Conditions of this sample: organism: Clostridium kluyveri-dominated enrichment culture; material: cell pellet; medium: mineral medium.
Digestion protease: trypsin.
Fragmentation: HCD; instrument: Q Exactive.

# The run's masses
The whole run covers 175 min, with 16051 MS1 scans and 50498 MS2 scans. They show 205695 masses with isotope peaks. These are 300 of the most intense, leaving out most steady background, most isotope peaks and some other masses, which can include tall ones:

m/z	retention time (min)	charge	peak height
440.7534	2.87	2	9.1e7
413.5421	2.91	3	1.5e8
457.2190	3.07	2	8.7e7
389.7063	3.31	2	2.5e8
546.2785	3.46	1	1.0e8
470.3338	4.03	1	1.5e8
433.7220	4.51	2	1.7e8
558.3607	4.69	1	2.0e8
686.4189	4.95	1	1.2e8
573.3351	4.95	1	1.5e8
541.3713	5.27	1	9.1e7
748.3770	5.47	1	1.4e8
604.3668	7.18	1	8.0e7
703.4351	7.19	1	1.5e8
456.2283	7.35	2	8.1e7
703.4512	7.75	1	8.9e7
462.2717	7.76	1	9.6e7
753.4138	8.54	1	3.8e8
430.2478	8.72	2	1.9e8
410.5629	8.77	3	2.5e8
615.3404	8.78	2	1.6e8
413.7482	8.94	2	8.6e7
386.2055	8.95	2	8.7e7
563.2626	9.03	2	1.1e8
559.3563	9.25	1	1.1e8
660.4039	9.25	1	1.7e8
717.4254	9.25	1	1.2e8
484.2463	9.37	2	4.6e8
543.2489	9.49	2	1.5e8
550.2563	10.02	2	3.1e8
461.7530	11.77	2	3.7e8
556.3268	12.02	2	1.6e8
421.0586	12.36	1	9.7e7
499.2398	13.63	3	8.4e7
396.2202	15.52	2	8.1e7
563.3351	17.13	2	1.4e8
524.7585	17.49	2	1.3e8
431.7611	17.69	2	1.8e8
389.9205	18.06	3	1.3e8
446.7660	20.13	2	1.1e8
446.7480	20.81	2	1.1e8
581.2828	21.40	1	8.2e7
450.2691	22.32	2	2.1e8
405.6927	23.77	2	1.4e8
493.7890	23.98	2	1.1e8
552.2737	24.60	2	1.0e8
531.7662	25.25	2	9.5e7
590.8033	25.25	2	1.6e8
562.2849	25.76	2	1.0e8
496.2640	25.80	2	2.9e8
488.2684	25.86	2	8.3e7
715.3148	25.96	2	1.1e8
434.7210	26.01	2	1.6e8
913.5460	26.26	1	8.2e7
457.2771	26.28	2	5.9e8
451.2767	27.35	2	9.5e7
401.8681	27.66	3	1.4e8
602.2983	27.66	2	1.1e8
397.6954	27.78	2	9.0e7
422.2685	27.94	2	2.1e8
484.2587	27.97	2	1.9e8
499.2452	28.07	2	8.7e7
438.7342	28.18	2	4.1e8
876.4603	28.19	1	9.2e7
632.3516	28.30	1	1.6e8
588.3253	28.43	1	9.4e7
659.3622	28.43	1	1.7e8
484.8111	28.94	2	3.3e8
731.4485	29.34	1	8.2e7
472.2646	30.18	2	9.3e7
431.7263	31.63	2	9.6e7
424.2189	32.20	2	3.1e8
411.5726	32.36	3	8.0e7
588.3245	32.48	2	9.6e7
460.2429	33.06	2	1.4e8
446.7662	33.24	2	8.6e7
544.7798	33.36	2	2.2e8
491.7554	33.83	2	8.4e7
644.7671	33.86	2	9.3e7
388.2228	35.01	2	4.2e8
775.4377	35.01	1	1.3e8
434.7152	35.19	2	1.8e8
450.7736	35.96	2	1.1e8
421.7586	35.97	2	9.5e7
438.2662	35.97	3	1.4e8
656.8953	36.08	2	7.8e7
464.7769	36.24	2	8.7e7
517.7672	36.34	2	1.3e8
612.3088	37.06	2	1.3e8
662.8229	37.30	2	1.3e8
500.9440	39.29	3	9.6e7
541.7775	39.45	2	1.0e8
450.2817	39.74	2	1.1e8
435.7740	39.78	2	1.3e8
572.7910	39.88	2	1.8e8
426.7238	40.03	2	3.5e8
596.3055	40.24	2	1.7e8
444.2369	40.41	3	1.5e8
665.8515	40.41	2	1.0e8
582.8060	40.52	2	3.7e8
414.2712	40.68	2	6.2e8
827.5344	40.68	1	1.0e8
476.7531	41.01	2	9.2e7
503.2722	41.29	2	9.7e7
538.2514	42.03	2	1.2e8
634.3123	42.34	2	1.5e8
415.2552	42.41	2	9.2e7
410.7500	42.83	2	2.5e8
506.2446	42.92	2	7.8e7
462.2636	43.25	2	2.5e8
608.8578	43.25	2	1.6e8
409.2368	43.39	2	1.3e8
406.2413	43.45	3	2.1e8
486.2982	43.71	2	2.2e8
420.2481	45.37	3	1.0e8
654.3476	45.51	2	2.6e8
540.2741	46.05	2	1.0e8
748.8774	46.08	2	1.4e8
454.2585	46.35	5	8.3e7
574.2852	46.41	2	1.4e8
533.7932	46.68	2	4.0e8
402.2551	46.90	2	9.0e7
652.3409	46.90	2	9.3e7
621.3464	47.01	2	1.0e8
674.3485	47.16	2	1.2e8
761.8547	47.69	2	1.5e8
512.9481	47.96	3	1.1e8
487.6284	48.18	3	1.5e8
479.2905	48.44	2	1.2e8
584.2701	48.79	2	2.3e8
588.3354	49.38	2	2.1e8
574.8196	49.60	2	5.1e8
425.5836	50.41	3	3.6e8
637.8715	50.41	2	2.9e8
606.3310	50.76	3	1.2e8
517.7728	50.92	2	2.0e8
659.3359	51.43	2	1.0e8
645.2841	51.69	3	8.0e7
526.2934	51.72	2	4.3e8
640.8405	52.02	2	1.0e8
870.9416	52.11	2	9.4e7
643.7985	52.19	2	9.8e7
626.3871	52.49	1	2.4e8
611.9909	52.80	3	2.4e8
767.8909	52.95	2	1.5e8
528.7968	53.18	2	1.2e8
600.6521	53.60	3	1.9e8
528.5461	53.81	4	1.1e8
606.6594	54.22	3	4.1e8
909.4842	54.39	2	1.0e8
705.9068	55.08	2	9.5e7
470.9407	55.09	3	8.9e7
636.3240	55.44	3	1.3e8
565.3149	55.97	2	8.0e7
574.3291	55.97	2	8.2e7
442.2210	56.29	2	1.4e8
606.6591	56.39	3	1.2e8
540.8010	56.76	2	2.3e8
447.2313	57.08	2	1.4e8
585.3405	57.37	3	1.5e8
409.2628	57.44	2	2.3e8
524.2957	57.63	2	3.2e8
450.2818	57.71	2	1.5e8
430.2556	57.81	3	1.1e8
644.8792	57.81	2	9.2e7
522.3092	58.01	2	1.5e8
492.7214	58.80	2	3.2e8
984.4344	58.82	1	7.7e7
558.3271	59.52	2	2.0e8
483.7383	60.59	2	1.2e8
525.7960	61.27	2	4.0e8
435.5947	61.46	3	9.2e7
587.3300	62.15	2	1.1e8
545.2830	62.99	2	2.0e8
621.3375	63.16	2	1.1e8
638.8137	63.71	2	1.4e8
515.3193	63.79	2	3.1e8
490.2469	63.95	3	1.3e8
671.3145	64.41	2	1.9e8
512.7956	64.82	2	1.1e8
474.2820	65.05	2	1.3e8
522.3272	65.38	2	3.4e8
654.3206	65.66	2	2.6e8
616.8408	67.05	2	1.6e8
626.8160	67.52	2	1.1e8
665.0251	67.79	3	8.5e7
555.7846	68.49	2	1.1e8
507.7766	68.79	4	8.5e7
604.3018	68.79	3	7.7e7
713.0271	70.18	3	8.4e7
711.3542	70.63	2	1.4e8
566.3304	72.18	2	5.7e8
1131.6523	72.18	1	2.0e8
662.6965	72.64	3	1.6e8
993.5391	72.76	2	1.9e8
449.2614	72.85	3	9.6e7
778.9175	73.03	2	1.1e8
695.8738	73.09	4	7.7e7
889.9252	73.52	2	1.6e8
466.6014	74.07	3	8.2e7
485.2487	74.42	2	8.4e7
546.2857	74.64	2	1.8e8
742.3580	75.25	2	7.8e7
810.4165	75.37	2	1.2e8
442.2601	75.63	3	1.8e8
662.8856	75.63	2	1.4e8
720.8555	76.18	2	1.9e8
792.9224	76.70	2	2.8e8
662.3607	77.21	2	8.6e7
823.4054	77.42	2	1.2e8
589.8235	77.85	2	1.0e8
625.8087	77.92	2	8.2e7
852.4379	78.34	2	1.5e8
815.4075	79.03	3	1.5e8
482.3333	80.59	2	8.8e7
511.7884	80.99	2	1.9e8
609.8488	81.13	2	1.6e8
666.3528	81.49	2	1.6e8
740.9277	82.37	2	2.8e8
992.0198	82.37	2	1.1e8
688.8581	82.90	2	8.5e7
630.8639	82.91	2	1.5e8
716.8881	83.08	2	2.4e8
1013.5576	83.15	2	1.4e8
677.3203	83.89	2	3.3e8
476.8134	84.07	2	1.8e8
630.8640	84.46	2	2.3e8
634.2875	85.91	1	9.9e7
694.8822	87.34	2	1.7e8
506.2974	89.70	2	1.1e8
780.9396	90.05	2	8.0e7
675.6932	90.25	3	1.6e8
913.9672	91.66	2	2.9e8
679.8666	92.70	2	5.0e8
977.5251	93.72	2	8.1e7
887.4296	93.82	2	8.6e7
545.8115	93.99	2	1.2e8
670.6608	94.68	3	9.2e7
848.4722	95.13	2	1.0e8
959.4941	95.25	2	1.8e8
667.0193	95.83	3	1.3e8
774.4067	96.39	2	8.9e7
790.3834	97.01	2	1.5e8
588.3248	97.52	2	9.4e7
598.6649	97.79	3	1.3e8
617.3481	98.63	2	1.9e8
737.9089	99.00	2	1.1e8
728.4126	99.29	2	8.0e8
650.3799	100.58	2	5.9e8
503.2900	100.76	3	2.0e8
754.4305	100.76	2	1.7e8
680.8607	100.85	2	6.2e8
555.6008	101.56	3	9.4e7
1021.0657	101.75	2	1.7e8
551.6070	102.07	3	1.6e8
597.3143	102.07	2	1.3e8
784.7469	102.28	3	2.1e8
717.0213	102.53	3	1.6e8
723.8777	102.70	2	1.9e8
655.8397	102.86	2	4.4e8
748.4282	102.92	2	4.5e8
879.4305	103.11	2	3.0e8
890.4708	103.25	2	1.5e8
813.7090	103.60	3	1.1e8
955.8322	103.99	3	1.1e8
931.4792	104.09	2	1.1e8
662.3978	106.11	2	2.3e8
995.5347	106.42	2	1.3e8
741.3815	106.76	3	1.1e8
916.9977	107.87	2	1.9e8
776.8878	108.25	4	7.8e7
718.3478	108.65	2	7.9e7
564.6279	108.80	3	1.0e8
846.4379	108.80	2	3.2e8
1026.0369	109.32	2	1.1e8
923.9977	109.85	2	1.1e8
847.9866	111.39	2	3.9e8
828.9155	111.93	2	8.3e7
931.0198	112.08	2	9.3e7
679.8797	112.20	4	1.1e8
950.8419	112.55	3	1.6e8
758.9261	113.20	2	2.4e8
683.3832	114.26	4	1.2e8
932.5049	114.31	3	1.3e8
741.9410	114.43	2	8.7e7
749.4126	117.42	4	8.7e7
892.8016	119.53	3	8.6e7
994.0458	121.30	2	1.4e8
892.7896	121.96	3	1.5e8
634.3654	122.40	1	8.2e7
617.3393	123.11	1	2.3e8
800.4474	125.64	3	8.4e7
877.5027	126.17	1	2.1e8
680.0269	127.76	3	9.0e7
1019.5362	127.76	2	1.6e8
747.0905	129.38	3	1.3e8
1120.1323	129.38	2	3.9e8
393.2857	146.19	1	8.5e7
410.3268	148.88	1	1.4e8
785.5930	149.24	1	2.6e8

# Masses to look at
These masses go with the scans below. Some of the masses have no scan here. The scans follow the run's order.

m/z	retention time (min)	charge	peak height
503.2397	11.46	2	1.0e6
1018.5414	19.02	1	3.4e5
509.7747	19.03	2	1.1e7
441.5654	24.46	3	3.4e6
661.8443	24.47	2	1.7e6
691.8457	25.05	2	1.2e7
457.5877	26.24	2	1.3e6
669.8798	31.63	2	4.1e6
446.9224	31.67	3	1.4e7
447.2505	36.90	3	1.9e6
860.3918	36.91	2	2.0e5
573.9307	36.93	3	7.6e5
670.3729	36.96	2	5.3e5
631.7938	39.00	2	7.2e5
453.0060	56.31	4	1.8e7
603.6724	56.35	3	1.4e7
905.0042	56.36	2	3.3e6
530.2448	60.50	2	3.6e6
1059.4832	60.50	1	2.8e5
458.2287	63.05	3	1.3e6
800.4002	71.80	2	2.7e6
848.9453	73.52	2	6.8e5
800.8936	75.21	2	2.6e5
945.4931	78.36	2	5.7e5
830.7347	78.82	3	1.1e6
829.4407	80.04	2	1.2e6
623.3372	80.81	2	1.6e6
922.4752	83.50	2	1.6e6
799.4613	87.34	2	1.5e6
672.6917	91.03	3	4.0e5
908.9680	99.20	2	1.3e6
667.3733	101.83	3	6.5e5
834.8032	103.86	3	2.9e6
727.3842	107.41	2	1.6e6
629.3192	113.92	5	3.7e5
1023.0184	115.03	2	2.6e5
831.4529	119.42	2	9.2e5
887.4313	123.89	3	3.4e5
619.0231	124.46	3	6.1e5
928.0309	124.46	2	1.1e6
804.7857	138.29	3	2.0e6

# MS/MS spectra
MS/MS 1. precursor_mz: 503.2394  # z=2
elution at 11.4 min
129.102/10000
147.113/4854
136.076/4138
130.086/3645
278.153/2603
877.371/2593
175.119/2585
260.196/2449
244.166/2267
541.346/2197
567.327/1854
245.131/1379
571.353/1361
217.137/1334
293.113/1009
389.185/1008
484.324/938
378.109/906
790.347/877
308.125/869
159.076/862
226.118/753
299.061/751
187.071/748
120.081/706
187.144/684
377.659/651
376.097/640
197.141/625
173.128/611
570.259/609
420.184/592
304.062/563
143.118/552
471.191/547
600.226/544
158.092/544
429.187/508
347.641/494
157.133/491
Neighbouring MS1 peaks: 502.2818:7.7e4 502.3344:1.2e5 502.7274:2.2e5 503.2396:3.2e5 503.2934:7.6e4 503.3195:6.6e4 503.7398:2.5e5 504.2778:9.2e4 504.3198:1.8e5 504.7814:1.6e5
Peptide matches:
  KSGYYEMK	0.99
Peak labels:
129.102 y1-H2O
147.113 y1
136.076 Imm-Y
130.086 y1-NH3
278.153 y2
877.371 y7
389.185 y3-H2O
790.347 y6
308.125 int. SGY
570.259 y4
471.191 int. SGYY

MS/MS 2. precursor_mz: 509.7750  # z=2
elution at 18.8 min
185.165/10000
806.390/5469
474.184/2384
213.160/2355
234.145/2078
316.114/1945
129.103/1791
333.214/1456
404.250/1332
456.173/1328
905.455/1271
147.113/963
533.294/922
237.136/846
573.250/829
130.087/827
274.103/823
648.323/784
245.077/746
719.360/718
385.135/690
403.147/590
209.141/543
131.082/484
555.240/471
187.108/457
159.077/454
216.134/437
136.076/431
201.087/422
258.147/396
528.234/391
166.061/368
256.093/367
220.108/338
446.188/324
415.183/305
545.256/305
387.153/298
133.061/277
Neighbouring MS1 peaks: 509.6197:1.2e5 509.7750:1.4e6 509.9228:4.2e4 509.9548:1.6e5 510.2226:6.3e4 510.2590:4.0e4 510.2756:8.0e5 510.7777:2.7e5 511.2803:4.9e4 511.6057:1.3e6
Peptide matches:
  IVSADEAVSK	0.99
Peak labels:
185.165 a2
806.390 y8
213.160 b2
234.145 y2
316.114 int. ADE
129.103 y1-H2O
333.214 y3
404.250 y4
905.455 y9
147.113 y1
533.294 y5
130.087 y1-NH3
274.103 int. SAD
648.323 y6
245.077 int. DE
719.360 y7
403.147 int. SADE
131.082 int. SA-CO
187.108 int. VS
159.077 int. SA
216.134 y2-H2O
201.087 int. EA
258.147 y5-H2O 2+
256.093 int. SAD-H2O
415.183 int. DEAV
387.153 int. ADEA

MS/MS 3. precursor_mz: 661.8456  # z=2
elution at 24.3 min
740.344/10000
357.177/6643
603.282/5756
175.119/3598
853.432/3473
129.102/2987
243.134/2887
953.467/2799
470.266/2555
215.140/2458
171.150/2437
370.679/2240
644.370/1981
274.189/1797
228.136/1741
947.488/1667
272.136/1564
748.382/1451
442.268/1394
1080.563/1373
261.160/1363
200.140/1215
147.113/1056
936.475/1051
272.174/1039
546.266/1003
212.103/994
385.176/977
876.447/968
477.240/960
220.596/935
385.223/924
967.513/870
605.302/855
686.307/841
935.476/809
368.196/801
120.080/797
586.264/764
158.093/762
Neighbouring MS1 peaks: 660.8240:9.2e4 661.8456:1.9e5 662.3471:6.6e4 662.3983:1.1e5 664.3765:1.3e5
Peptide matches:
  IENLIHGGGQER	0.99
Peak labels:
740.344 y7
357.177 b3
603.282 y6
175.119 y1
853.432 y8
243.134 b2
470.266 b4
215.140 a2
370.679 y7 2+
228.136 int. NL
442.268 a4
1080.563 y10
200.140 int. NL-CO
546.266 y5
605.302 y11 2+
586.264 y6-NH3
158.093 y1-NH3

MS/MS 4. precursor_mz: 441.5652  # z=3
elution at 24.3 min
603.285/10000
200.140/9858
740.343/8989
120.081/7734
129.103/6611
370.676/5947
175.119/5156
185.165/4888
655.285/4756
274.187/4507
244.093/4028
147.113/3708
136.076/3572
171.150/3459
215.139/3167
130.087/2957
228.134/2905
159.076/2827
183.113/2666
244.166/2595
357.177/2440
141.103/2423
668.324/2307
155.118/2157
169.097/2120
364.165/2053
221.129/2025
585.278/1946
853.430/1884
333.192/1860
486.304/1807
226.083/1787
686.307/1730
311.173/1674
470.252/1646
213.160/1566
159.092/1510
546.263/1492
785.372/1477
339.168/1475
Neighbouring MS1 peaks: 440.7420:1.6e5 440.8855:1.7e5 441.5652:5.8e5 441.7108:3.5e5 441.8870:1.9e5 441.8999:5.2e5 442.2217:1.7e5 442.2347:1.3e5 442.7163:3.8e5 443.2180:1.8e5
Same neutral mass as scan 3, in a different charge state and at about the same time. The peaks in common include that scan's b3, y1, y5, y6, y7, y7 2+ and y8.
Peptide matches:
  IENLIHGGGQER	0.99
Peak labels:
603.285 y6
740.343 y7
370.676 y7 2+
175.119 y1
215.139 a2
357.177 b3
585.278 y6-H2O
853.430 y8
546.263 y5
339.168 b3-H2O

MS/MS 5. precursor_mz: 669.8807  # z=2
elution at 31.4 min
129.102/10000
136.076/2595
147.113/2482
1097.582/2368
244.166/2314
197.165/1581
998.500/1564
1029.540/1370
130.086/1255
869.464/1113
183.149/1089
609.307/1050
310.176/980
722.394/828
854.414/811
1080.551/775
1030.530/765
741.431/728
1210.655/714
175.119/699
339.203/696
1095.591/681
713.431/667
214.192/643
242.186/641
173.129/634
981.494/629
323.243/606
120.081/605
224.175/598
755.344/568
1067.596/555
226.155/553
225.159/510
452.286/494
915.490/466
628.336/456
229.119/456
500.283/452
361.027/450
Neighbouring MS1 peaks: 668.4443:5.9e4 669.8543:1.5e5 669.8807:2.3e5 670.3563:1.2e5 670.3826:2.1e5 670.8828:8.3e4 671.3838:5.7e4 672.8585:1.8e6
Peptide matches:
  KIVEFLNNHPK	0.99
Peak labels:
129.102 y1-H2O
147.113 y1
1097.582 y9
244.166 y2
998.500 y8
130.086 y1-NH3
869.464 y7
609.307 y5
722.394 y6
1080.551 y9-NH3
1210.655 y10
1095.591 b9
713.431 b6-NH3
214.192 a2
242.186 b2
981.494 y8-NH3
323.243 b3-H2O
120.081 Imm-F
224.175 b2-H2O
1067.596 a9
226.155 y2-H2O
225.159 b2-NH3
452.286 b4-H2O
229.119 int. VE

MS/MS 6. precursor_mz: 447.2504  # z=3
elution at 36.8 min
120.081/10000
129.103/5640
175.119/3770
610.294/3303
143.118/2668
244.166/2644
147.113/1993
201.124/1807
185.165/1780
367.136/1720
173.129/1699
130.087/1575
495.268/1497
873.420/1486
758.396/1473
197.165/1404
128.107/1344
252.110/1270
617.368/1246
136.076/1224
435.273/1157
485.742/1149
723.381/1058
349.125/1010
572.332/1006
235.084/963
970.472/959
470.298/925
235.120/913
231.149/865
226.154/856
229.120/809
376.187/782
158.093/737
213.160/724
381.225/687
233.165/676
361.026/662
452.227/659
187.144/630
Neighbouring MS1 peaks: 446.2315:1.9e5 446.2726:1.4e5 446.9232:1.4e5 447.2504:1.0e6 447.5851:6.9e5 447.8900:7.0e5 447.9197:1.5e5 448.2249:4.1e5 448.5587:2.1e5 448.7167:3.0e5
Against scan 5, the neutral mass is about 0.98 Da heavier. The peaks in common include that scan's y1 and y2. Shifted by that mass: that scan's y5 to 610.294, y6 to 723.381.
Peptide matches:
  KIVEFLN(+0.98)NHPK	0.95
Peak labels:
120.081 Imm-F
129.103 y1-H2O
610.294 y5
244.166 y2
147.113 y1
367.136 int. N(+0.98)NH
130.087 y1-NH3
495.268 y4
617.368 b5
723.381 y6
470.298 b4
226.154 y2-H2O
376.187 int. VEF
381.225 y3

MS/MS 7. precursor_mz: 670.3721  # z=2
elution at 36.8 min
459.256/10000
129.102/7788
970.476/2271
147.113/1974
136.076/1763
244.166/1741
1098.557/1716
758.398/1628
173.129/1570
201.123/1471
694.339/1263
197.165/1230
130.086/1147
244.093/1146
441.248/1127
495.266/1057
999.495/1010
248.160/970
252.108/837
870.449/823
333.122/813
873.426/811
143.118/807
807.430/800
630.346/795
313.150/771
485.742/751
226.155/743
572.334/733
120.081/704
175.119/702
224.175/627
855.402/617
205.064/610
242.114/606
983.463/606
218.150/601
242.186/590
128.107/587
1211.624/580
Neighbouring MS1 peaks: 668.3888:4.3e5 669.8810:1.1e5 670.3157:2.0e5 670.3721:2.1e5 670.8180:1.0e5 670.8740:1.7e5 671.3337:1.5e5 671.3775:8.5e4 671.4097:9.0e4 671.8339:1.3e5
Same neutral mass as scan 6, at another charge and at about the same time. Shared peaks include that scan's y1, y2 and y4.
Peptide matches:
  KIVEFLN(+0.98)NHPK	0.95
Peak labels:
129.102 y1-H2O
147.113 y1
244.166 y2
1098.557 y9
130.086 y1-NH3
495.266 y4
999.495 y8
870.449 y7
226.155 y2-H2O
120.081 Imm-F
224.175 b2-H2O
242.186 b2

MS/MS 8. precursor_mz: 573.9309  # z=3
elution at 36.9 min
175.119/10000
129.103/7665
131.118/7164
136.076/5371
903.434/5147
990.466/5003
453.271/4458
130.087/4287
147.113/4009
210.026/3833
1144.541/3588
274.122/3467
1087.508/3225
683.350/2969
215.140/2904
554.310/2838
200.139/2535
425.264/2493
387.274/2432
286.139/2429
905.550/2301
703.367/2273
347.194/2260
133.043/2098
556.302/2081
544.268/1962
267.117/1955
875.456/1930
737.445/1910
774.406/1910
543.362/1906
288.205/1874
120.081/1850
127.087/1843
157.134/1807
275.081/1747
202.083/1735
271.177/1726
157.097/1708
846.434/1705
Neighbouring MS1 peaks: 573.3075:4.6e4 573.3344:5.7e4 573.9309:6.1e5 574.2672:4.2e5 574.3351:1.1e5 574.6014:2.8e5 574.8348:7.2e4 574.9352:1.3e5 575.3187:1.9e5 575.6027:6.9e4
Peptide matches:
  LC(+57.02)NSTGPSGYEEHIR	0.99
Peak labels:
175.119 y1
136.076 Imm-Y
903.434 y7
990.466 y8
1144.541 y10
274.122 b2
1087.508 y9
683.350 y5
554.310 y4
425.264 y3
133.043 Imm-C(cam)
544.268 y9 2+
288.205 y2
271.177 y2-NH3

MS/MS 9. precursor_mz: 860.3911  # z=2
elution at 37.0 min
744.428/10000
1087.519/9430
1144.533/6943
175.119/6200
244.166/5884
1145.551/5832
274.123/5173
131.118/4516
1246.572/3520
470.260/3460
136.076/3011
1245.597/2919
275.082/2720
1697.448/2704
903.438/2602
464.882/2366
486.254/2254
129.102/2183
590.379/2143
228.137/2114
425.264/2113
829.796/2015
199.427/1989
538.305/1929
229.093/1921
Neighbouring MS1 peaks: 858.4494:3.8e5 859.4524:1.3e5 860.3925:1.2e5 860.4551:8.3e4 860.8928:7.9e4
The same neutral mass as scan 8, in a different charge state and at about the same time. The peaks in common include scan 8's b2, y1, y3, y7, y9 and y10.
Peptide matches:
  LC(+57.02)NSTGPSGYEEHIR	0.99
Peak labels:
1087.519 y9
1144.533 y10
175.119 y1
274.123 b2
136.076 Imm-Y
1245.597 y11
275.082 int. C(+57.02)N
903.438 y7
425.264 y3

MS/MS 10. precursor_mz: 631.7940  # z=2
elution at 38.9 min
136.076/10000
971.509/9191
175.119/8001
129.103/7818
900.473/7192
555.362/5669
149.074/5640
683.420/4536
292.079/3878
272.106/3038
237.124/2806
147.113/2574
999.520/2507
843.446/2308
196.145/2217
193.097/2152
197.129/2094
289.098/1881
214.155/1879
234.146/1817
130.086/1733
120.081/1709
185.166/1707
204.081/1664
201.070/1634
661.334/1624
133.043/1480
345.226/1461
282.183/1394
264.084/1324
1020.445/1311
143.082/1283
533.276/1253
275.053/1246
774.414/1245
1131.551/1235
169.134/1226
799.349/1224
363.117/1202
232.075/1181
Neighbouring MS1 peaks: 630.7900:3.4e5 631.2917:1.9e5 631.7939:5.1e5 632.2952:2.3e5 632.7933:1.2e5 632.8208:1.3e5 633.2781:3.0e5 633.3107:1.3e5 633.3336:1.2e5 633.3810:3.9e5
Peptide matches:
  MC(+57.02)AGC(+57.02)GAPIAVR	0.99
Peak labels:
971.509 y10
175.119 y1
900.473 y9
555.362 y5
683.420 y7
292.079 b2
843.446 y8
289.098 int. C(+57.02)AG
133.043 Imm-C(cam)
345.226 y3
282.183 int. API
264.084 a2
1131.551 y11
363.117 b3

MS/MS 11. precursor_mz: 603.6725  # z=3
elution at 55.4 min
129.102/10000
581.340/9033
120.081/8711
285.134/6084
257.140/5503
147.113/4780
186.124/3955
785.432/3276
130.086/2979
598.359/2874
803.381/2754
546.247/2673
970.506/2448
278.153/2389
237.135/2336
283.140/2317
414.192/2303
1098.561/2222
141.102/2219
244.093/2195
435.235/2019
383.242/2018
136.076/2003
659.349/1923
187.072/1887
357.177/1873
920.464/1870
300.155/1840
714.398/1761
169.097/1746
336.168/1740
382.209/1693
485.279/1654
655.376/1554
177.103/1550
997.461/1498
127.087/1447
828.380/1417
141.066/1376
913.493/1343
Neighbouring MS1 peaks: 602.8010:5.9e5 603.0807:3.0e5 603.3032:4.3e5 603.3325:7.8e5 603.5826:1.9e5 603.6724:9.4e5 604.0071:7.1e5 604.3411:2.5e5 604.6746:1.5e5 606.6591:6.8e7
Peptide matches:
  IKDAGIIGAGGAGFPTHVK	0.99
Peak labels:
129.102 y1-H2O
581.340 y5
120.081 Imm-F
147.113 y1
785.432 y7
130.086 y1-NH3
598.359 b6
970.506 y10
1098.561 y12
244.093 int. DAG
435.235 int. PTHV
383.242 y3
357.177 int. DAGI
336.168 int. PTH
485.279 b5
913.493 y9

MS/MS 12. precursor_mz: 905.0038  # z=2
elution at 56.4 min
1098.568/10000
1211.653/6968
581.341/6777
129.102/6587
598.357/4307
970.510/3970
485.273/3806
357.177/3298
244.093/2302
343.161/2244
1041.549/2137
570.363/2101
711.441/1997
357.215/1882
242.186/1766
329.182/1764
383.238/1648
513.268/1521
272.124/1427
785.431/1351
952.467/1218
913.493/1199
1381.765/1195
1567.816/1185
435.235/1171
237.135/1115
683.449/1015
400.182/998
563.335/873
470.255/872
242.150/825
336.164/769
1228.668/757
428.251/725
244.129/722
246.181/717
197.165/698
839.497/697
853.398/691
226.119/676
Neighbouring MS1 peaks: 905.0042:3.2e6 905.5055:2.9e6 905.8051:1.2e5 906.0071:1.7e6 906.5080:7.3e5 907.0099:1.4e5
Same neutral mass as scan 11, at another charge. Shared peaks include scan 11's b5, b6, y3, y5, y7, y9, y10 and y12.
Peptide matches:
  IKDAGIIGAGGAGFPTHVK	0.99
Peak labels:
1098.568 y12
1211.653 y13
581.341 y5
129.102 y1-H2O
598.357 b6
970.510 y10
485.273 b5
357.177 int. DAGI
244.093 int. DAG
1041.549 y11
570.363 a6
711.441 b7
357.215 b3
242.186 b2
383.238 y3
785.431 y7
913.493 y9
1381.765 y15
1567.816 y17
435.235 int. PTHV
237.135 int. HV
683.449 a7
563.335 y5-H2O
242.150 int. AGI
336.164 int. PTH
1228.668 b14
428.251 b4
244.129 int. KD
246.181 y2
839.497 b9

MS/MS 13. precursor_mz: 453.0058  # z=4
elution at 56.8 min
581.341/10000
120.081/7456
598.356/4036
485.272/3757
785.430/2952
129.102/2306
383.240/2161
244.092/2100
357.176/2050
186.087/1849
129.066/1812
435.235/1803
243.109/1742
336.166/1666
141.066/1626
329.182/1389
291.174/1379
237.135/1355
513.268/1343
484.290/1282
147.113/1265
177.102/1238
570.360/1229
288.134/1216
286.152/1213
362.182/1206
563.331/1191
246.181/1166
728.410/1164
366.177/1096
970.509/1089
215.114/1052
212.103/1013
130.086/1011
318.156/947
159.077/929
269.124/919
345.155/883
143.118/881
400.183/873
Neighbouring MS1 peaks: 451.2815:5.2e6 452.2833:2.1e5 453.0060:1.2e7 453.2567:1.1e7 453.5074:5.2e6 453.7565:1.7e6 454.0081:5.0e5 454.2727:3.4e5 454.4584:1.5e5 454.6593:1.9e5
The same neutral mass as scan 12, at another charge and at about the same time. The peaks in common include that scan's b5, b6, y2, y3, y5, y7 and y10.
Peptide matches:
  IKDAGIIGAGGAGFPTHVK	0.99
Peak labels:
581.341 y5
120.081 Imm-F
598.356 b6
485.272 b5
785.430 y7
129.102 y1-H2O
383.240 y3
244.092 int. DAG
357.176 int. DAGI
186.087 int. GAG
129.066 int. AG
435.235 int. PTHV
243.109 int. GAGG
336.166 int. PTH
291.174 y5 2+
237.135 int. HV
484.290 y4
147.113 y1
570.360 a6
563.331 y5-H2O
246.181 y2
728.410 y6
970.509 y10
130.086 y1-NH3
318.156 int. PTH-H2O

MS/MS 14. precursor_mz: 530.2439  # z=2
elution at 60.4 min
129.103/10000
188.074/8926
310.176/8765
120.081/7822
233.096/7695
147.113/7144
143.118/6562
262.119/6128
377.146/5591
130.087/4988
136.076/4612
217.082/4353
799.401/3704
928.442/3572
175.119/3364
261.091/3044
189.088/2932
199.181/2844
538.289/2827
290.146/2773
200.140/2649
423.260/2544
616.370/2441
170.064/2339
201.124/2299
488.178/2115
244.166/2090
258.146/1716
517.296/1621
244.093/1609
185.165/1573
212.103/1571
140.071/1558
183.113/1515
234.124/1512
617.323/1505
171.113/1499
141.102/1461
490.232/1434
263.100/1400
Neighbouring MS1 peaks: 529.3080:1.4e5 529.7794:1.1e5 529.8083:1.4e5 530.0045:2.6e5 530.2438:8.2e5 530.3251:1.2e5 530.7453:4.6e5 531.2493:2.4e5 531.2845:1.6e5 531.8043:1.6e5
Peptide matches:
  MENFDIYK	0.99
Peak labels:
129.103 y1-H2O
310.176 y2
120.081 Imm-F
233.096 a2
147.113 y1
377.146 int. NFD
130.087 y1-NH3
136.076 Imm-Y
799.401 y6
928.442 y7
261.091 b2
538.289 y4
423.260 y3
490.232 int. NFDI

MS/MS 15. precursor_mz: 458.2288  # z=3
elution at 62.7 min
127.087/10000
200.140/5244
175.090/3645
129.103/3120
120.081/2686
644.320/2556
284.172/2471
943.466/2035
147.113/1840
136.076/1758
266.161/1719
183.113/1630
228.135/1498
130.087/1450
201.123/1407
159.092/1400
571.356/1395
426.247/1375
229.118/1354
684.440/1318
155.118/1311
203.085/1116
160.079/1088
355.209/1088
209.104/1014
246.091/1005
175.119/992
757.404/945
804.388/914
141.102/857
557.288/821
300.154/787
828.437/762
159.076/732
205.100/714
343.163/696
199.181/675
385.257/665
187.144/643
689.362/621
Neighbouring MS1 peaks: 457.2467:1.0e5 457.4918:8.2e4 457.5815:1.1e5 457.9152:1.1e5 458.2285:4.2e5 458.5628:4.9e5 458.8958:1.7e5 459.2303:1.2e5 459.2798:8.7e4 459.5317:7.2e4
Peptide matches:
  AMNIDALSMAAHK	0.99
Peak labels:
175.090 a2
129.103 y1-H2O
644.320 y6
284.172 y2
943.466 y9
147.113 y1
266.161 y2-H2O
130.087 y1-NH3
426.247 y4
203.085 b2
355.209 y3
757.404 y7
557.288 y5
300.154 int. IDA
828.437 y8
343.163 int. NID

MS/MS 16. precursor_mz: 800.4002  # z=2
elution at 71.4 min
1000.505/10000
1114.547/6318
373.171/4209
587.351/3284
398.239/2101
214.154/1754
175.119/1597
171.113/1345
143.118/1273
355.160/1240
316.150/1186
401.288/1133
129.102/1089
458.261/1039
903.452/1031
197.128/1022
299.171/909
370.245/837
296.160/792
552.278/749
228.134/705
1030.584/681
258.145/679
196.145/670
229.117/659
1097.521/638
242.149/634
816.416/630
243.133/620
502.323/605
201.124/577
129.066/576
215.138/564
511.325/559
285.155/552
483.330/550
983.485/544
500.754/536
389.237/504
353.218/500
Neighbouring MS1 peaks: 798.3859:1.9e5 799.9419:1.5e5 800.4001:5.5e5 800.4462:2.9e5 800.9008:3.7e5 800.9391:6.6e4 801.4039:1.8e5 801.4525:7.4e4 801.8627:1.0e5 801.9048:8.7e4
Peptide matches:
  SDLGINPSNDGEIIR	0.98
Peak labels:
1000.505 y9
1114.547 y10
373.171 b4
587.351 y5
398.239 int. LGIN
175.119 y1
171.113 int. LG
143.118 int. LG-CO
355.160 b4-H2O
316.150 b3
401.288 y3
903.452 y8
228.134 int. IN
229.117 int. DL
1097.521 y10-NH3
816.416 y7
243.133 int. EI
201.124 int. DL-CO
215.138 int. EI-CO
285.155 int. GIN
983.485 y9-NH3
500.754 y9 2+

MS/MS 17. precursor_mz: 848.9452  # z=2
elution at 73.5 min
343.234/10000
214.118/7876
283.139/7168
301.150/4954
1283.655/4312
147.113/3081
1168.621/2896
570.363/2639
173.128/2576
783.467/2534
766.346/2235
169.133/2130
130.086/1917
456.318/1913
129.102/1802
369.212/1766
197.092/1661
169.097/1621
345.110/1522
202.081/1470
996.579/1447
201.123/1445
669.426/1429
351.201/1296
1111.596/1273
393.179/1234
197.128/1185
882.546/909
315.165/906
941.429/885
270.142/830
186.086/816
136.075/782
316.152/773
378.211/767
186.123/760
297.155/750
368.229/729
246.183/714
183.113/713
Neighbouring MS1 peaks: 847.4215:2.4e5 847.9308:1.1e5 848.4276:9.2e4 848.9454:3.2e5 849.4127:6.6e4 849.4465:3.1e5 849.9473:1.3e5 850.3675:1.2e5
Peptide matches:
  VNSIDGDNVNVNLPVK	0.99
Peak labels:
343.234 y3
214.118 b2
283.139 b3-H2O
301.150 b3
1283.655 y12
147.113 y1
1168.621 y11
570.363 y5
173.128 int. SI-CO
783.467 y7
169.133 int. PV-CO
130.086 y1-NH3
456.318 y4
129.102 y1-H2O
197.092 b2-NH3
202.081 int. NS
996.579 y9
201.123 int. SI
669.426 y6
1111.596 y10
197.128 int. PV
882.546 y8
315.165 int. NSI
316.152 int. SID
186.123 a2
297.155 int. NSI-H2O
246.183 y2
183.113 int. SI-H2O

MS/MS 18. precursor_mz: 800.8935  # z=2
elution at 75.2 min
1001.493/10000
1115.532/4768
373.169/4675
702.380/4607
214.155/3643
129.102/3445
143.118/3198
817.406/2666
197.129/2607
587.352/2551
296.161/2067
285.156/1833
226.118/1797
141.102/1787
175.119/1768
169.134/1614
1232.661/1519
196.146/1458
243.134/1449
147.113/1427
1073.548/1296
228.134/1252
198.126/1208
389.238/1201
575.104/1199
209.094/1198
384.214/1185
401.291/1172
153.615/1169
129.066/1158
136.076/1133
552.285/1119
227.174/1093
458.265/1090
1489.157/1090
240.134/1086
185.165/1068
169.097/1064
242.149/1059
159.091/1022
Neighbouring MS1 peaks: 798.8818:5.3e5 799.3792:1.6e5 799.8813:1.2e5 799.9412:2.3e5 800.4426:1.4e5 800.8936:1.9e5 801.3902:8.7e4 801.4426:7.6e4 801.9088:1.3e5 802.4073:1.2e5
Relative to scan 16, this peptide measures about 0.99 Da heavier. The peaks in common include scan 16's b4, y1, y3 and y5. Moved by the same mass: scan 16's y7 to 817.406, y9 to 1001.493, y10 to 1115.532.
Peptide matches:
  SDLGINPSN(+0.98)DGEIIR	0.99
Peak labels:
1001.493 y9
1115.532 y10
373.169 b4
702.380 y6
817.406 y7
587.352 y5
285.156 int. GIN
175.119 y1
401.291 y3

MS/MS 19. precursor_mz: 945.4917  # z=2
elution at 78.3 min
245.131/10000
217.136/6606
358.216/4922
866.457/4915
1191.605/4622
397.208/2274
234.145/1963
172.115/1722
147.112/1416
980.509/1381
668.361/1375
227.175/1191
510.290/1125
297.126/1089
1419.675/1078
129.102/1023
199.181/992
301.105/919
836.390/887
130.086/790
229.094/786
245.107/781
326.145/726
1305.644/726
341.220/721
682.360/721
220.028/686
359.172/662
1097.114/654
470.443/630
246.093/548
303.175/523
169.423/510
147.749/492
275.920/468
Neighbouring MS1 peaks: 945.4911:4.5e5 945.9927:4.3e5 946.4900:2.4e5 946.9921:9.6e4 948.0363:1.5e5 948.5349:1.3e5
Peptide matches:
  MIIINNPNNPTGTIYSK	0.99
Peak labels:
245.131 b2
217.136 a2
358.216 b3
866.457 y8
1191.605 y11
397.208 y3
234.145 y2
147.112 y1
980.509 y9
668.361 y6
227.175 int. II
510.290 y4
1419.675 y13
129.102 y1-H2O
199.181 int. II-CO
130.086 y1-NH3
229.094 int. NN
326.145 int. NNP
1305.644 y12
341.220 int. IIN
682.360 b6-NH3

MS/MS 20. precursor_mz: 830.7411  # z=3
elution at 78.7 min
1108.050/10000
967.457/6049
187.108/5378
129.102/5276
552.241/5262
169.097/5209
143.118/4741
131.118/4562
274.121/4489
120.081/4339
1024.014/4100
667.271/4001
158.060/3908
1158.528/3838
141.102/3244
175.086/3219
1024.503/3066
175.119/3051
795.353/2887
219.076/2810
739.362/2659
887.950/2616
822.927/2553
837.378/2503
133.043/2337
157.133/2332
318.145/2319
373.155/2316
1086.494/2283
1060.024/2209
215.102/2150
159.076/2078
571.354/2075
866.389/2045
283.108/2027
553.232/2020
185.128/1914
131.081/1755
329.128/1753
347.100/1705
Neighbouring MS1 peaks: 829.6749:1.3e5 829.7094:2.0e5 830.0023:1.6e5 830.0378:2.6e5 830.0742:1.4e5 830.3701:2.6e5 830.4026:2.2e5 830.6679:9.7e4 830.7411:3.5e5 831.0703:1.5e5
Peptide matches:
  IC(+57.02)PALC(+57.02)EGSC(+57.02)TLGVNREPISVR selected as M+2	0.90
Peak labels:
1108.050 y20 2+
967.457 y17 2+
274.121 b2
1024.014 y18 2+
175.119 y1
822.927 y15 2+
133.043 Imm-C(cam)
571.354 y5
329.128 int. C(+57.02)PA
347.100 int. C(+57.02)EG

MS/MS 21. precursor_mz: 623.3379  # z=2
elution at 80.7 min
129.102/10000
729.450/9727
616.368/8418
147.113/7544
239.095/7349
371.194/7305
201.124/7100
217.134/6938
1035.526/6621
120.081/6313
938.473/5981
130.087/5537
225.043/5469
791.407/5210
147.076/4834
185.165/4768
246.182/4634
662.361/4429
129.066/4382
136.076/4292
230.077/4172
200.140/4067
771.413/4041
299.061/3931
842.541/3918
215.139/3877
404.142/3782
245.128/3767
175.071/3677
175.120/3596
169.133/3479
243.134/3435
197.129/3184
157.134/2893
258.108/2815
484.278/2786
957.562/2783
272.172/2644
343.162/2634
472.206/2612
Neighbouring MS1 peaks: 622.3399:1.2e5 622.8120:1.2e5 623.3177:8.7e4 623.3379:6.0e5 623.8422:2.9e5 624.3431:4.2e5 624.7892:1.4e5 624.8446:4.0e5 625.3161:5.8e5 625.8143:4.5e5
Peptide matches:
  SSNDLIEQIVK	0.99
Peak labels:
129.102 y1-H2O
729.450 y6
616.368 y5
147.113 y1
371.194 int. IEQ
130.087 y1-NH3
147.076 a2
246.182 y2
842.541 y7
404.142 b4
175.071 b2
484.278 int. LIEQ
957.562 y8
343.162 int. NDL

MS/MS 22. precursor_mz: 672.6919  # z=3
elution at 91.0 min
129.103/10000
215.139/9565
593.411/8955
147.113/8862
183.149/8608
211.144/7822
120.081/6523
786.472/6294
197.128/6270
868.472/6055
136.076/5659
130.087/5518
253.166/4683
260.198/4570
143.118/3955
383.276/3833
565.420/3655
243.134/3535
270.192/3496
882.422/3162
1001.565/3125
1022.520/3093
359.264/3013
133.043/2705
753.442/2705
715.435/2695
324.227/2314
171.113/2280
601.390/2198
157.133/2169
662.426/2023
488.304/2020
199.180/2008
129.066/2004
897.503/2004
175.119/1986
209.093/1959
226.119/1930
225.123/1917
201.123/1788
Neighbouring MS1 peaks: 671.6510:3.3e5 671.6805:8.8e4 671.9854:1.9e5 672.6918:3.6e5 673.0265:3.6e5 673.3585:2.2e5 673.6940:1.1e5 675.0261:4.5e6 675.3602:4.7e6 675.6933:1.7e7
Peptide matches:
  LRLPLC(+57.02)DM(+15.99)SQANLEVLK	0.99
Peak labels:
129.103 y1-H2O
215.139 int. LE-CO
593.411 b5
147.113 y1
183.149 int. LP-CO
211.144 int. LP
786.472 y7
868.472 b7
130.087 y1-NH3
253.166 b2-NH3
260.198 y2
383.276 b3
565.420 a5
243.134 int. LE
270.192 b2
1001.565 y9
359.264 y3
133.043 Imm-C(cam)
753.442 b6
715.435 y6
324.227 int. LPL
601.390 y5
488.304 y4
897.503 y8-NH3
225.123 int. LE-H2O

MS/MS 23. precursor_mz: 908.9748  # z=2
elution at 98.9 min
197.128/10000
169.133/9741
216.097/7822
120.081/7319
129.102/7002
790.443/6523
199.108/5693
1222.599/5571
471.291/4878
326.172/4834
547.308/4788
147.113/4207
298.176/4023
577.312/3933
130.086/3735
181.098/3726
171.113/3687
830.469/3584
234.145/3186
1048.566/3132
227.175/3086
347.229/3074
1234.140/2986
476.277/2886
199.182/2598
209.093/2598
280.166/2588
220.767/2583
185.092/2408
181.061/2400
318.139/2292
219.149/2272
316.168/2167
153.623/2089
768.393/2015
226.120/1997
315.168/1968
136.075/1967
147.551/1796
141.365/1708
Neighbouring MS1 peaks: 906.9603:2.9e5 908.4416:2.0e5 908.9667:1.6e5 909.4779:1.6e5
Peptide matches:
  VPTPTVSC(+57.02)TDLVAELSK	0.99
Peak labels:
197.128 b2
169.133 a2
129.102 y1-H2O
1222.599 y11
547.308 y5
147.113 y1
298.176 b3
130.086 y1-NH3
234.145 y2
347.229 y3
476.277 y4
280.166 b3-H2O

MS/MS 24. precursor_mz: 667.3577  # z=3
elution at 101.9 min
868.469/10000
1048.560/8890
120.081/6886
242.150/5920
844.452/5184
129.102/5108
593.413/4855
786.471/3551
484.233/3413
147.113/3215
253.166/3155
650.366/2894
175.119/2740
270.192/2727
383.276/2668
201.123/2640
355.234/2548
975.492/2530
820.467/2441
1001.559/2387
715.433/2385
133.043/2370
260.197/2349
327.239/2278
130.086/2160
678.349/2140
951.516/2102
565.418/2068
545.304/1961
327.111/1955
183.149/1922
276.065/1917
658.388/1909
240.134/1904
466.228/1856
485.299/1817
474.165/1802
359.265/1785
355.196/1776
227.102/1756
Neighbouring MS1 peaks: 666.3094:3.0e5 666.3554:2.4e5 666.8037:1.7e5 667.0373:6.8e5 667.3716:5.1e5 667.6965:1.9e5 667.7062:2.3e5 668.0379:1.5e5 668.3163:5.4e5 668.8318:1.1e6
Relative to scan 22, the neutral mass is about 16.00 Da lighter. The peaks in common include that scan's b5, b7, y1, y2, y3, y6, y7 and y9.
Peptide matches:
  LRLPLC(+57.02)DMSQANLEVLK	0.99
Peak labels:
868.469 b7
129.102 y1-H2O
593.413 b5
786.471 y7
147.113 y1
253.166 b2-NH3
270.192 b2
383.276 b3
1001.559 y9
715.433 y6
133.043 Imm-C(cam)
260.197 y2
130.086 y1-NH3
565.418 a5
359.265 y3

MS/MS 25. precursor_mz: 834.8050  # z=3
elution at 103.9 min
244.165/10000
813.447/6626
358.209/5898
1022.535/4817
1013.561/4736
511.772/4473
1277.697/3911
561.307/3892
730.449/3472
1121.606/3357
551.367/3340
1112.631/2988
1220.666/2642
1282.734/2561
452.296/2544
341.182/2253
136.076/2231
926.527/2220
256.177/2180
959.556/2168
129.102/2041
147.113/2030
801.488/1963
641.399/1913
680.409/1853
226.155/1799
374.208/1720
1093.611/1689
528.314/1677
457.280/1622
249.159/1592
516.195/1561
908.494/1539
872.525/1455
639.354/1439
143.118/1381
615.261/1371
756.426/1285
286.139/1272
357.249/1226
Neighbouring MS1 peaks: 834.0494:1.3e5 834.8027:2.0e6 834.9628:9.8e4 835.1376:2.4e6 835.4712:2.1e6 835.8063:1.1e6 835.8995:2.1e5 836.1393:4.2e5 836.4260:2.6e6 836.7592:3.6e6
Peptide matches:
  RVPVVENNNVVGIVSLGDLAVNPK	0.99
Peak labels:
244.165 y2
813.447 y8
358.209 y3
1022.535 b9
1013.561 y10
511.772 b9 2+
1277.697 b12
561.307 b10 2+
1121.606 b10
551.367 b5
1112.631 y11
1220.666 b11
1282.734 y13
452.296 b4
341.182 y3-NH3
926.527 y9
256.177 b2
129.102 y1-H2O
147.113 y1
641.399 y6
680.409 b6
226.155 y2-H2O
1093.611 a10
528.314 y5
457.280 y4
908.494 b8
639.354 b12 2+
756.426 y7
286.139 int. LGD

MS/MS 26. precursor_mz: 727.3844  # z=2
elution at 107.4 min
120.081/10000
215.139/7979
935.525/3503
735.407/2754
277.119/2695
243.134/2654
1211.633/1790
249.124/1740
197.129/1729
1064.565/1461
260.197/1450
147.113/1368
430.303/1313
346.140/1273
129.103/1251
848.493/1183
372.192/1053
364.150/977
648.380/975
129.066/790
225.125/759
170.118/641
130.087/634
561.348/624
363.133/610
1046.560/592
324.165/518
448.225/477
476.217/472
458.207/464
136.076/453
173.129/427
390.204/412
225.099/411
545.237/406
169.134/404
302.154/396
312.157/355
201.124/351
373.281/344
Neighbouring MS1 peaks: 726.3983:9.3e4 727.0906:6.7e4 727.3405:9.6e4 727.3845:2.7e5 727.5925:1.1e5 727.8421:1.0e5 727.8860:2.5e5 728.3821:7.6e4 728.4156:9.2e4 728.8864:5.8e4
Peptide matches:
  EIFESLSSMGIIK	0.99
Peak labels:
120.081 Imm-F
215.139 a2
935.525 y9
735.407 y7
277.119 int. FE
243.134 b2
1211.633 y11
249.124 int. FE-CO
1064.565 y10
260.197 y2
147.113 y1
430.303 y4
346.140 int. FES-H2O
129.103 y1-H2O
848.493 y8
372.192 b3-H2O
364.150 int. FES
648.380 y6
225.125 b2-H2O
130.087 y1-NH3
561.348 y5
363.133 int. SSMG
1046.560 y10-H2O
173.129 int. SL-CO
390.204 b3
302.154 int. MGI
201.124 int. SL
373.281 y3

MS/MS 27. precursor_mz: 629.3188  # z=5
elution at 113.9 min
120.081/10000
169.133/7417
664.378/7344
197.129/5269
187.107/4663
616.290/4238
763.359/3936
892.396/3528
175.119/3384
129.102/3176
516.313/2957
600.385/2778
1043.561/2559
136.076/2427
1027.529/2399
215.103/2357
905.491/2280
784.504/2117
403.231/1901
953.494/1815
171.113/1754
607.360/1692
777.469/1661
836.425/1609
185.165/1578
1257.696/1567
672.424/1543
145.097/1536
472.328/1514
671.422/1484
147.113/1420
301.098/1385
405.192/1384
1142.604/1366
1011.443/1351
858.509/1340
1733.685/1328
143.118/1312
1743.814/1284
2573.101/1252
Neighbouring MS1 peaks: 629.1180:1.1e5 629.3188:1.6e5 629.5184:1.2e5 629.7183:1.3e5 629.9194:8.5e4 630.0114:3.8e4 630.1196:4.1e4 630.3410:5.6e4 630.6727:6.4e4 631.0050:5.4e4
Peptide matches:
  M(+15.99)TRPNFEPVMNTAELHTIEHLGATFLR selected as M+1	0.90
Peak labels:
120.081 Imm-F
169.133 int. PV-CO
664.378 y6
197.129 int. PV
616.290 b5
763.359 b6
892.396 b7
175.119 y1
1043.561 y9
1027.529 y18 2+
953.494 y17-NH3 2+
171.113 int. LG
607.360 y5
777.469 y7
1257.696 y11
405.192 b3
143.118 int. LG-CO

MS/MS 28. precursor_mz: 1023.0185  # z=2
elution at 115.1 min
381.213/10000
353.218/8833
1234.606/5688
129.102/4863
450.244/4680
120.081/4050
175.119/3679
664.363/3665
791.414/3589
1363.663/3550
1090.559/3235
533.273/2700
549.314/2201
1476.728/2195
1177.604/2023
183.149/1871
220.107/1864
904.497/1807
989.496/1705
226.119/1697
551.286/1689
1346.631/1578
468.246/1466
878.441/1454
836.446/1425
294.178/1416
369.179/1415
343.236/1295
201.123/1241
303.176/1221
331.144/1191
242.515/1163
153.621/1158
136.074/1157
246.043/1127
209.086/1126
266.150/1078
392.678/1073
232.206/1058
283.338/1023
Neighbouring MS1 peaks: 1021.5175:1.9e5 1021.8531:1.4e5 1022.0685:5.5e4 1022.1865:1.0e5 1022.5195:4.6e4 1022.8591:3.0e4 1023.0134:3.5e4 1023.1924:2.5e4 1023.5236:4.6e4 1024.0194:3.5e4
Peptide matches:
  (-17.03)-QGVISTIEGSGEINQVFQR	0.99
Peak labels:
381.213 b4
353.218 a4
1234.606 y11
450.244 y3
120.081 Imm-F
175.119 y1
664.363 b7-H2O
791.414 y6
1363.663 y12
1090.559 y9
549.314 y4
1476.728 y13
1177.604 y10
904.497 y7
551.286 b6-H2O
1346.631 y12-NH3
468.246 b5
201.123 int. IS
303.176 y2

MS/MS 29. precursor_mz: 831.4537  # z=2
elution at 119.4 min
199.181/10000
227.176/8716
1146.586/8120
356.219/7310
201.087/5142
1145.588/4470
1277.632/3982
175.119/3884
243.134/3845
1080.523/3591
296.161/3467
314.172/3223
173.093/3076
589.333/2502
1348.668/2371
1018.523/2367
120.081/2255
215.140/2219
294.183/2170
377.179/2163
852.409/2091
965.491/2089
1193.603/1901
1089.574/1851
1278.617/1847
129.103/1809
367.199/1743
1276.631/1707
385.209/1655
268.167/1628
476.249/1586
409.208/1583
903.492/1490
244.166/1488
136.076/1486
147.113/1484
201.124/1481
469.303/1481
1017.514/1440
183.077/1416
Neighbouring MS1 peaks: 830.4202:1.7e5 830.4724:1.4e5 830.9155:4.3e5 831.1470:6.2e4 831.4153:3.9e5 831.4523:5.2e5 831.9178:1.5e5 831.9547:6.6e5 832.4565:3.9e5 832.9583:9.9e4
Peptide matches:
  ILELLDINSLEDFK	0.99
Peak labels:
199.181 a2
227.176 b2
356.219 b3
1080.523 y9
120.081 Imm-F
294.183 y2
852.409 y7
965.491 y8
1193.603 y10
129.103 y1-H2O
409.208 y3
147.113 y1
469.303 b4
Another precursor seems to contribute: EALAMGADEAILVSDR (2+), giving y1 175.119, b2 201.087, b3 314.172, y3 377.179, b4 385.209, y4 476.249, y5 589.333, y11 1145.588, y12 1276.631

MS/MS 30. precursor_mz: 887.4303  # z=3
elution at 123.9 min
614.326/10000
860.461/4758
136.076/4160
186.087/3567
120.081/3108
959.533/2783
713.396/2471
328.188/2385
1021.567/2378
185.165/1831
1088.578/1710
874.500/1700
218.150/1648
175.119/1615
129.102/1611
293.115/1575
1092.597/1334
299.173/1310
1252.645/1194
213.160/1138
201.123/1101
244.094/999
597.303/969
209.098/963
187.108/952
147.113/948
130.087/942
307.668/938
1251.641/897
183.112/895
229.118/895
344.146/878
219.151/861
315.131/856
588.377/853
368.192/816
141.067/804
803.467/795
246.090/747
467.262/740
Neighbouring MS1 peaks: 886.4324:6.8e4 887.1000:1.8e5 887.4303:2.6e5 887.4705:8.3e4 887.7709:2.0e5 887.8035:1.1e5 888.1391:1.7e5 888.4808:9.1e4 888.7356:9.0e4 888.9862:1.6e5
Peptide matches:
  LVDVYN(+0.98)SLMNMQYEVFVPENVR	0.35
  LVDVYNSLMN(+0.98)MQYEVFVPENVR	0.35
  LVDVYNSLMNMQYEVFVPENVR selected as M+1	0.10
  LVDVYNSLMNMQ(+0.98)YEVFVPENVR	0.10
The extra dalton could be deamidation or an isotope peak.
Peak labels for the first candidate:
614.326 y5
860.461 y7
136.076 Imm-Y
120.081 Imm-F
959.533 y8
713.396 y6
328.188 b3
185.165 a2
1088.578 y9
175.119 y1
293.115 int. YE
1252.645 y10 M+1
213.160 b2
201.123 int. SL
244.094 int. EN
597.303 y5-NH3
307.668 y5 2+
1251.641 y10
183.112 int. SL-H2O
229.118 int. EV
246.090 int. MN

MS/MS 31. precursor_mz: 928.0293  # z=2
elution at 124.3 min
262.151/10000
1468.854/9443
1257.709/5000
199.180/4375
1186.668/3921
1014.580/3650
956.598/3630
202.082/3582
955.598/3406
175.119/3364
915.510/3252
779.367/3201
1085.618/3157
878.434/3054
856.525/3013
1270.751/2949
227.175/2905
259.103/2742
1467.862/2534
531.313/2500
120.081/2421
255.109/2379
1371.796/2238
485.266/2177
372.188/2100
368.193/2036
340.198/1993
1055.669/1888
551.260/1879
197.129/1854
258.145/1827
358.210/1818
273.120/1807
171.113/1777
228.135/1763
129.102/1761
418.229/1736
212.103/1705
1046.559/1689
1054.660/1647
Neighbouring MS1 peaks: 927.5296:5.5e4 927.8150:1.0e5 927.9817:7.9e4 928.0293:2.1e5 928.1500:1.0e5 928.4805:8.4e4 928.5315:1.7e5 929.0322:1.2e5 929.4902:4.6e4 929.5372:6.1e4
Peptide matches:
  GAGSLPTGSAVVGDIVAILR selected as M+2	0.90
Peak labels:
1468.854 y15 M+1
956.598 y9 M+1
955.598 y9
175.119 y1
856.525 y8
1467.862 y15
255.109 b4-H2O
368.193 b5-H2O
1055.669 y10 M+1
273.120 b4
1054.660 y10

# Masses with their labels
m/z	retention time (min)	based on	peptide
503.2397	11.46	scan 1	KSGYYEMK
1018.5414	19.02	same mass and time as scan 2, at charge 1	IVSADEAVSK
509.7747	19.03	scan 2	IVSADEAVSK
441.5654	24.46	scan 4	IENLIHGGGQER
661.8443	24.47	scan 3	IENLIHGGGQER
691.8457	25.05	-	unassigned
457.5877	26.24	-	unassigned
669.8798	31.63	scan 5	KIVEFLNNHPK
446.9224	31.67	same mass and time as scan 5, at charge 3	KIVEFLNNHPK
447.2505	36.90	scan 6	KIVEFLN(+0.98)NHPK
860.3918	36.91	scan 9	LC(+57.02)NSTGPSGYEEHIR
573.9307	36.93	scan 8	LC(+57.02)NSTGPSGYEEHIR
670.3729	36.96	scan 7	KIVEFLN(+0.98)NHPK
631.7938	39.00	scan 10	MC(+57.02)AGC(+57.02)GAPIAVR
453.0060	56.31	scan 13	IKDAGIIGAGGAGFPTHVK
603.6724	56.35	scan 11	IKDAGIIGAGGAGFPTHVK
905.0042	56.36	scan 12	IKDAGIIGAGGAGFPTHVK
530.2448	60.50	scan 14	MENFDIYK
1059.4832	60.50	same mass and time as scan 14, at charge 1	MENFDIYK
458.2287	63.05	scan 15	AMNIDALSMAAHK
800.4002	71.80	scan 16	SDLGINPSNDGEIIR
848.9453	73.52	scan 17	VNSIDGDNVNVNLPVK
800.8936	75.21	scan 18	SDLGINPSN(+0.98)DGEIIR
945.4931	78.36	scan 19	MIIINNPNNPTGTIYSK
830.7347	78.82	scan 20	IC(+57.02)PALC(+57.02)EGSC(+57.02)TLGVNREPISVR selected as M+2
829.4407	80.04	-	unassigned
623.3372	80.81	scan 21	SSNDLIEQIVK
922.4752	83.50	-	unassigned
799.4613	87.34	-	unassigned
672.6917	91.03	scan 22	LRLPLC(+57.02)DM(+15.99)SQANLEVLK
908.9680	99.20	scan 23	VPTPTVSC(+57.02)TDLVAELSK
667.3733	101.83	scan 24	LRLPLC(+57.02)DMSQANLEVLK
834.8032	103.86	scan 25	RVPVVENNNVVGIVSLGDLAVNPK
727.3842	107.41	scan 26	EIFESLSSMGIIK
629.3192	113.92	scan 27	M(+15.99)TRPNFEPVMNTAELHTIEHLGATFLR selected as M+1
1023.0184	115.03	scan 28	(-17.03)-QGVISTIEGSGEINQVFQR
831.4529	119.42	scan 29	ILELLDINSLEDFK
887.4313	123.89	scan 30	LVDVYN(+0.98)SLMNMQYEVFVPENVR (uncertain)
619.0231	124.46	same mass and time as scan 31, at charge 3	GAGSLPTGSAVVGDIVAILR selected as M+2
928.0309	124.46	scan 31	GAGSLPTGSAVVGDIVAILR selected as M+2
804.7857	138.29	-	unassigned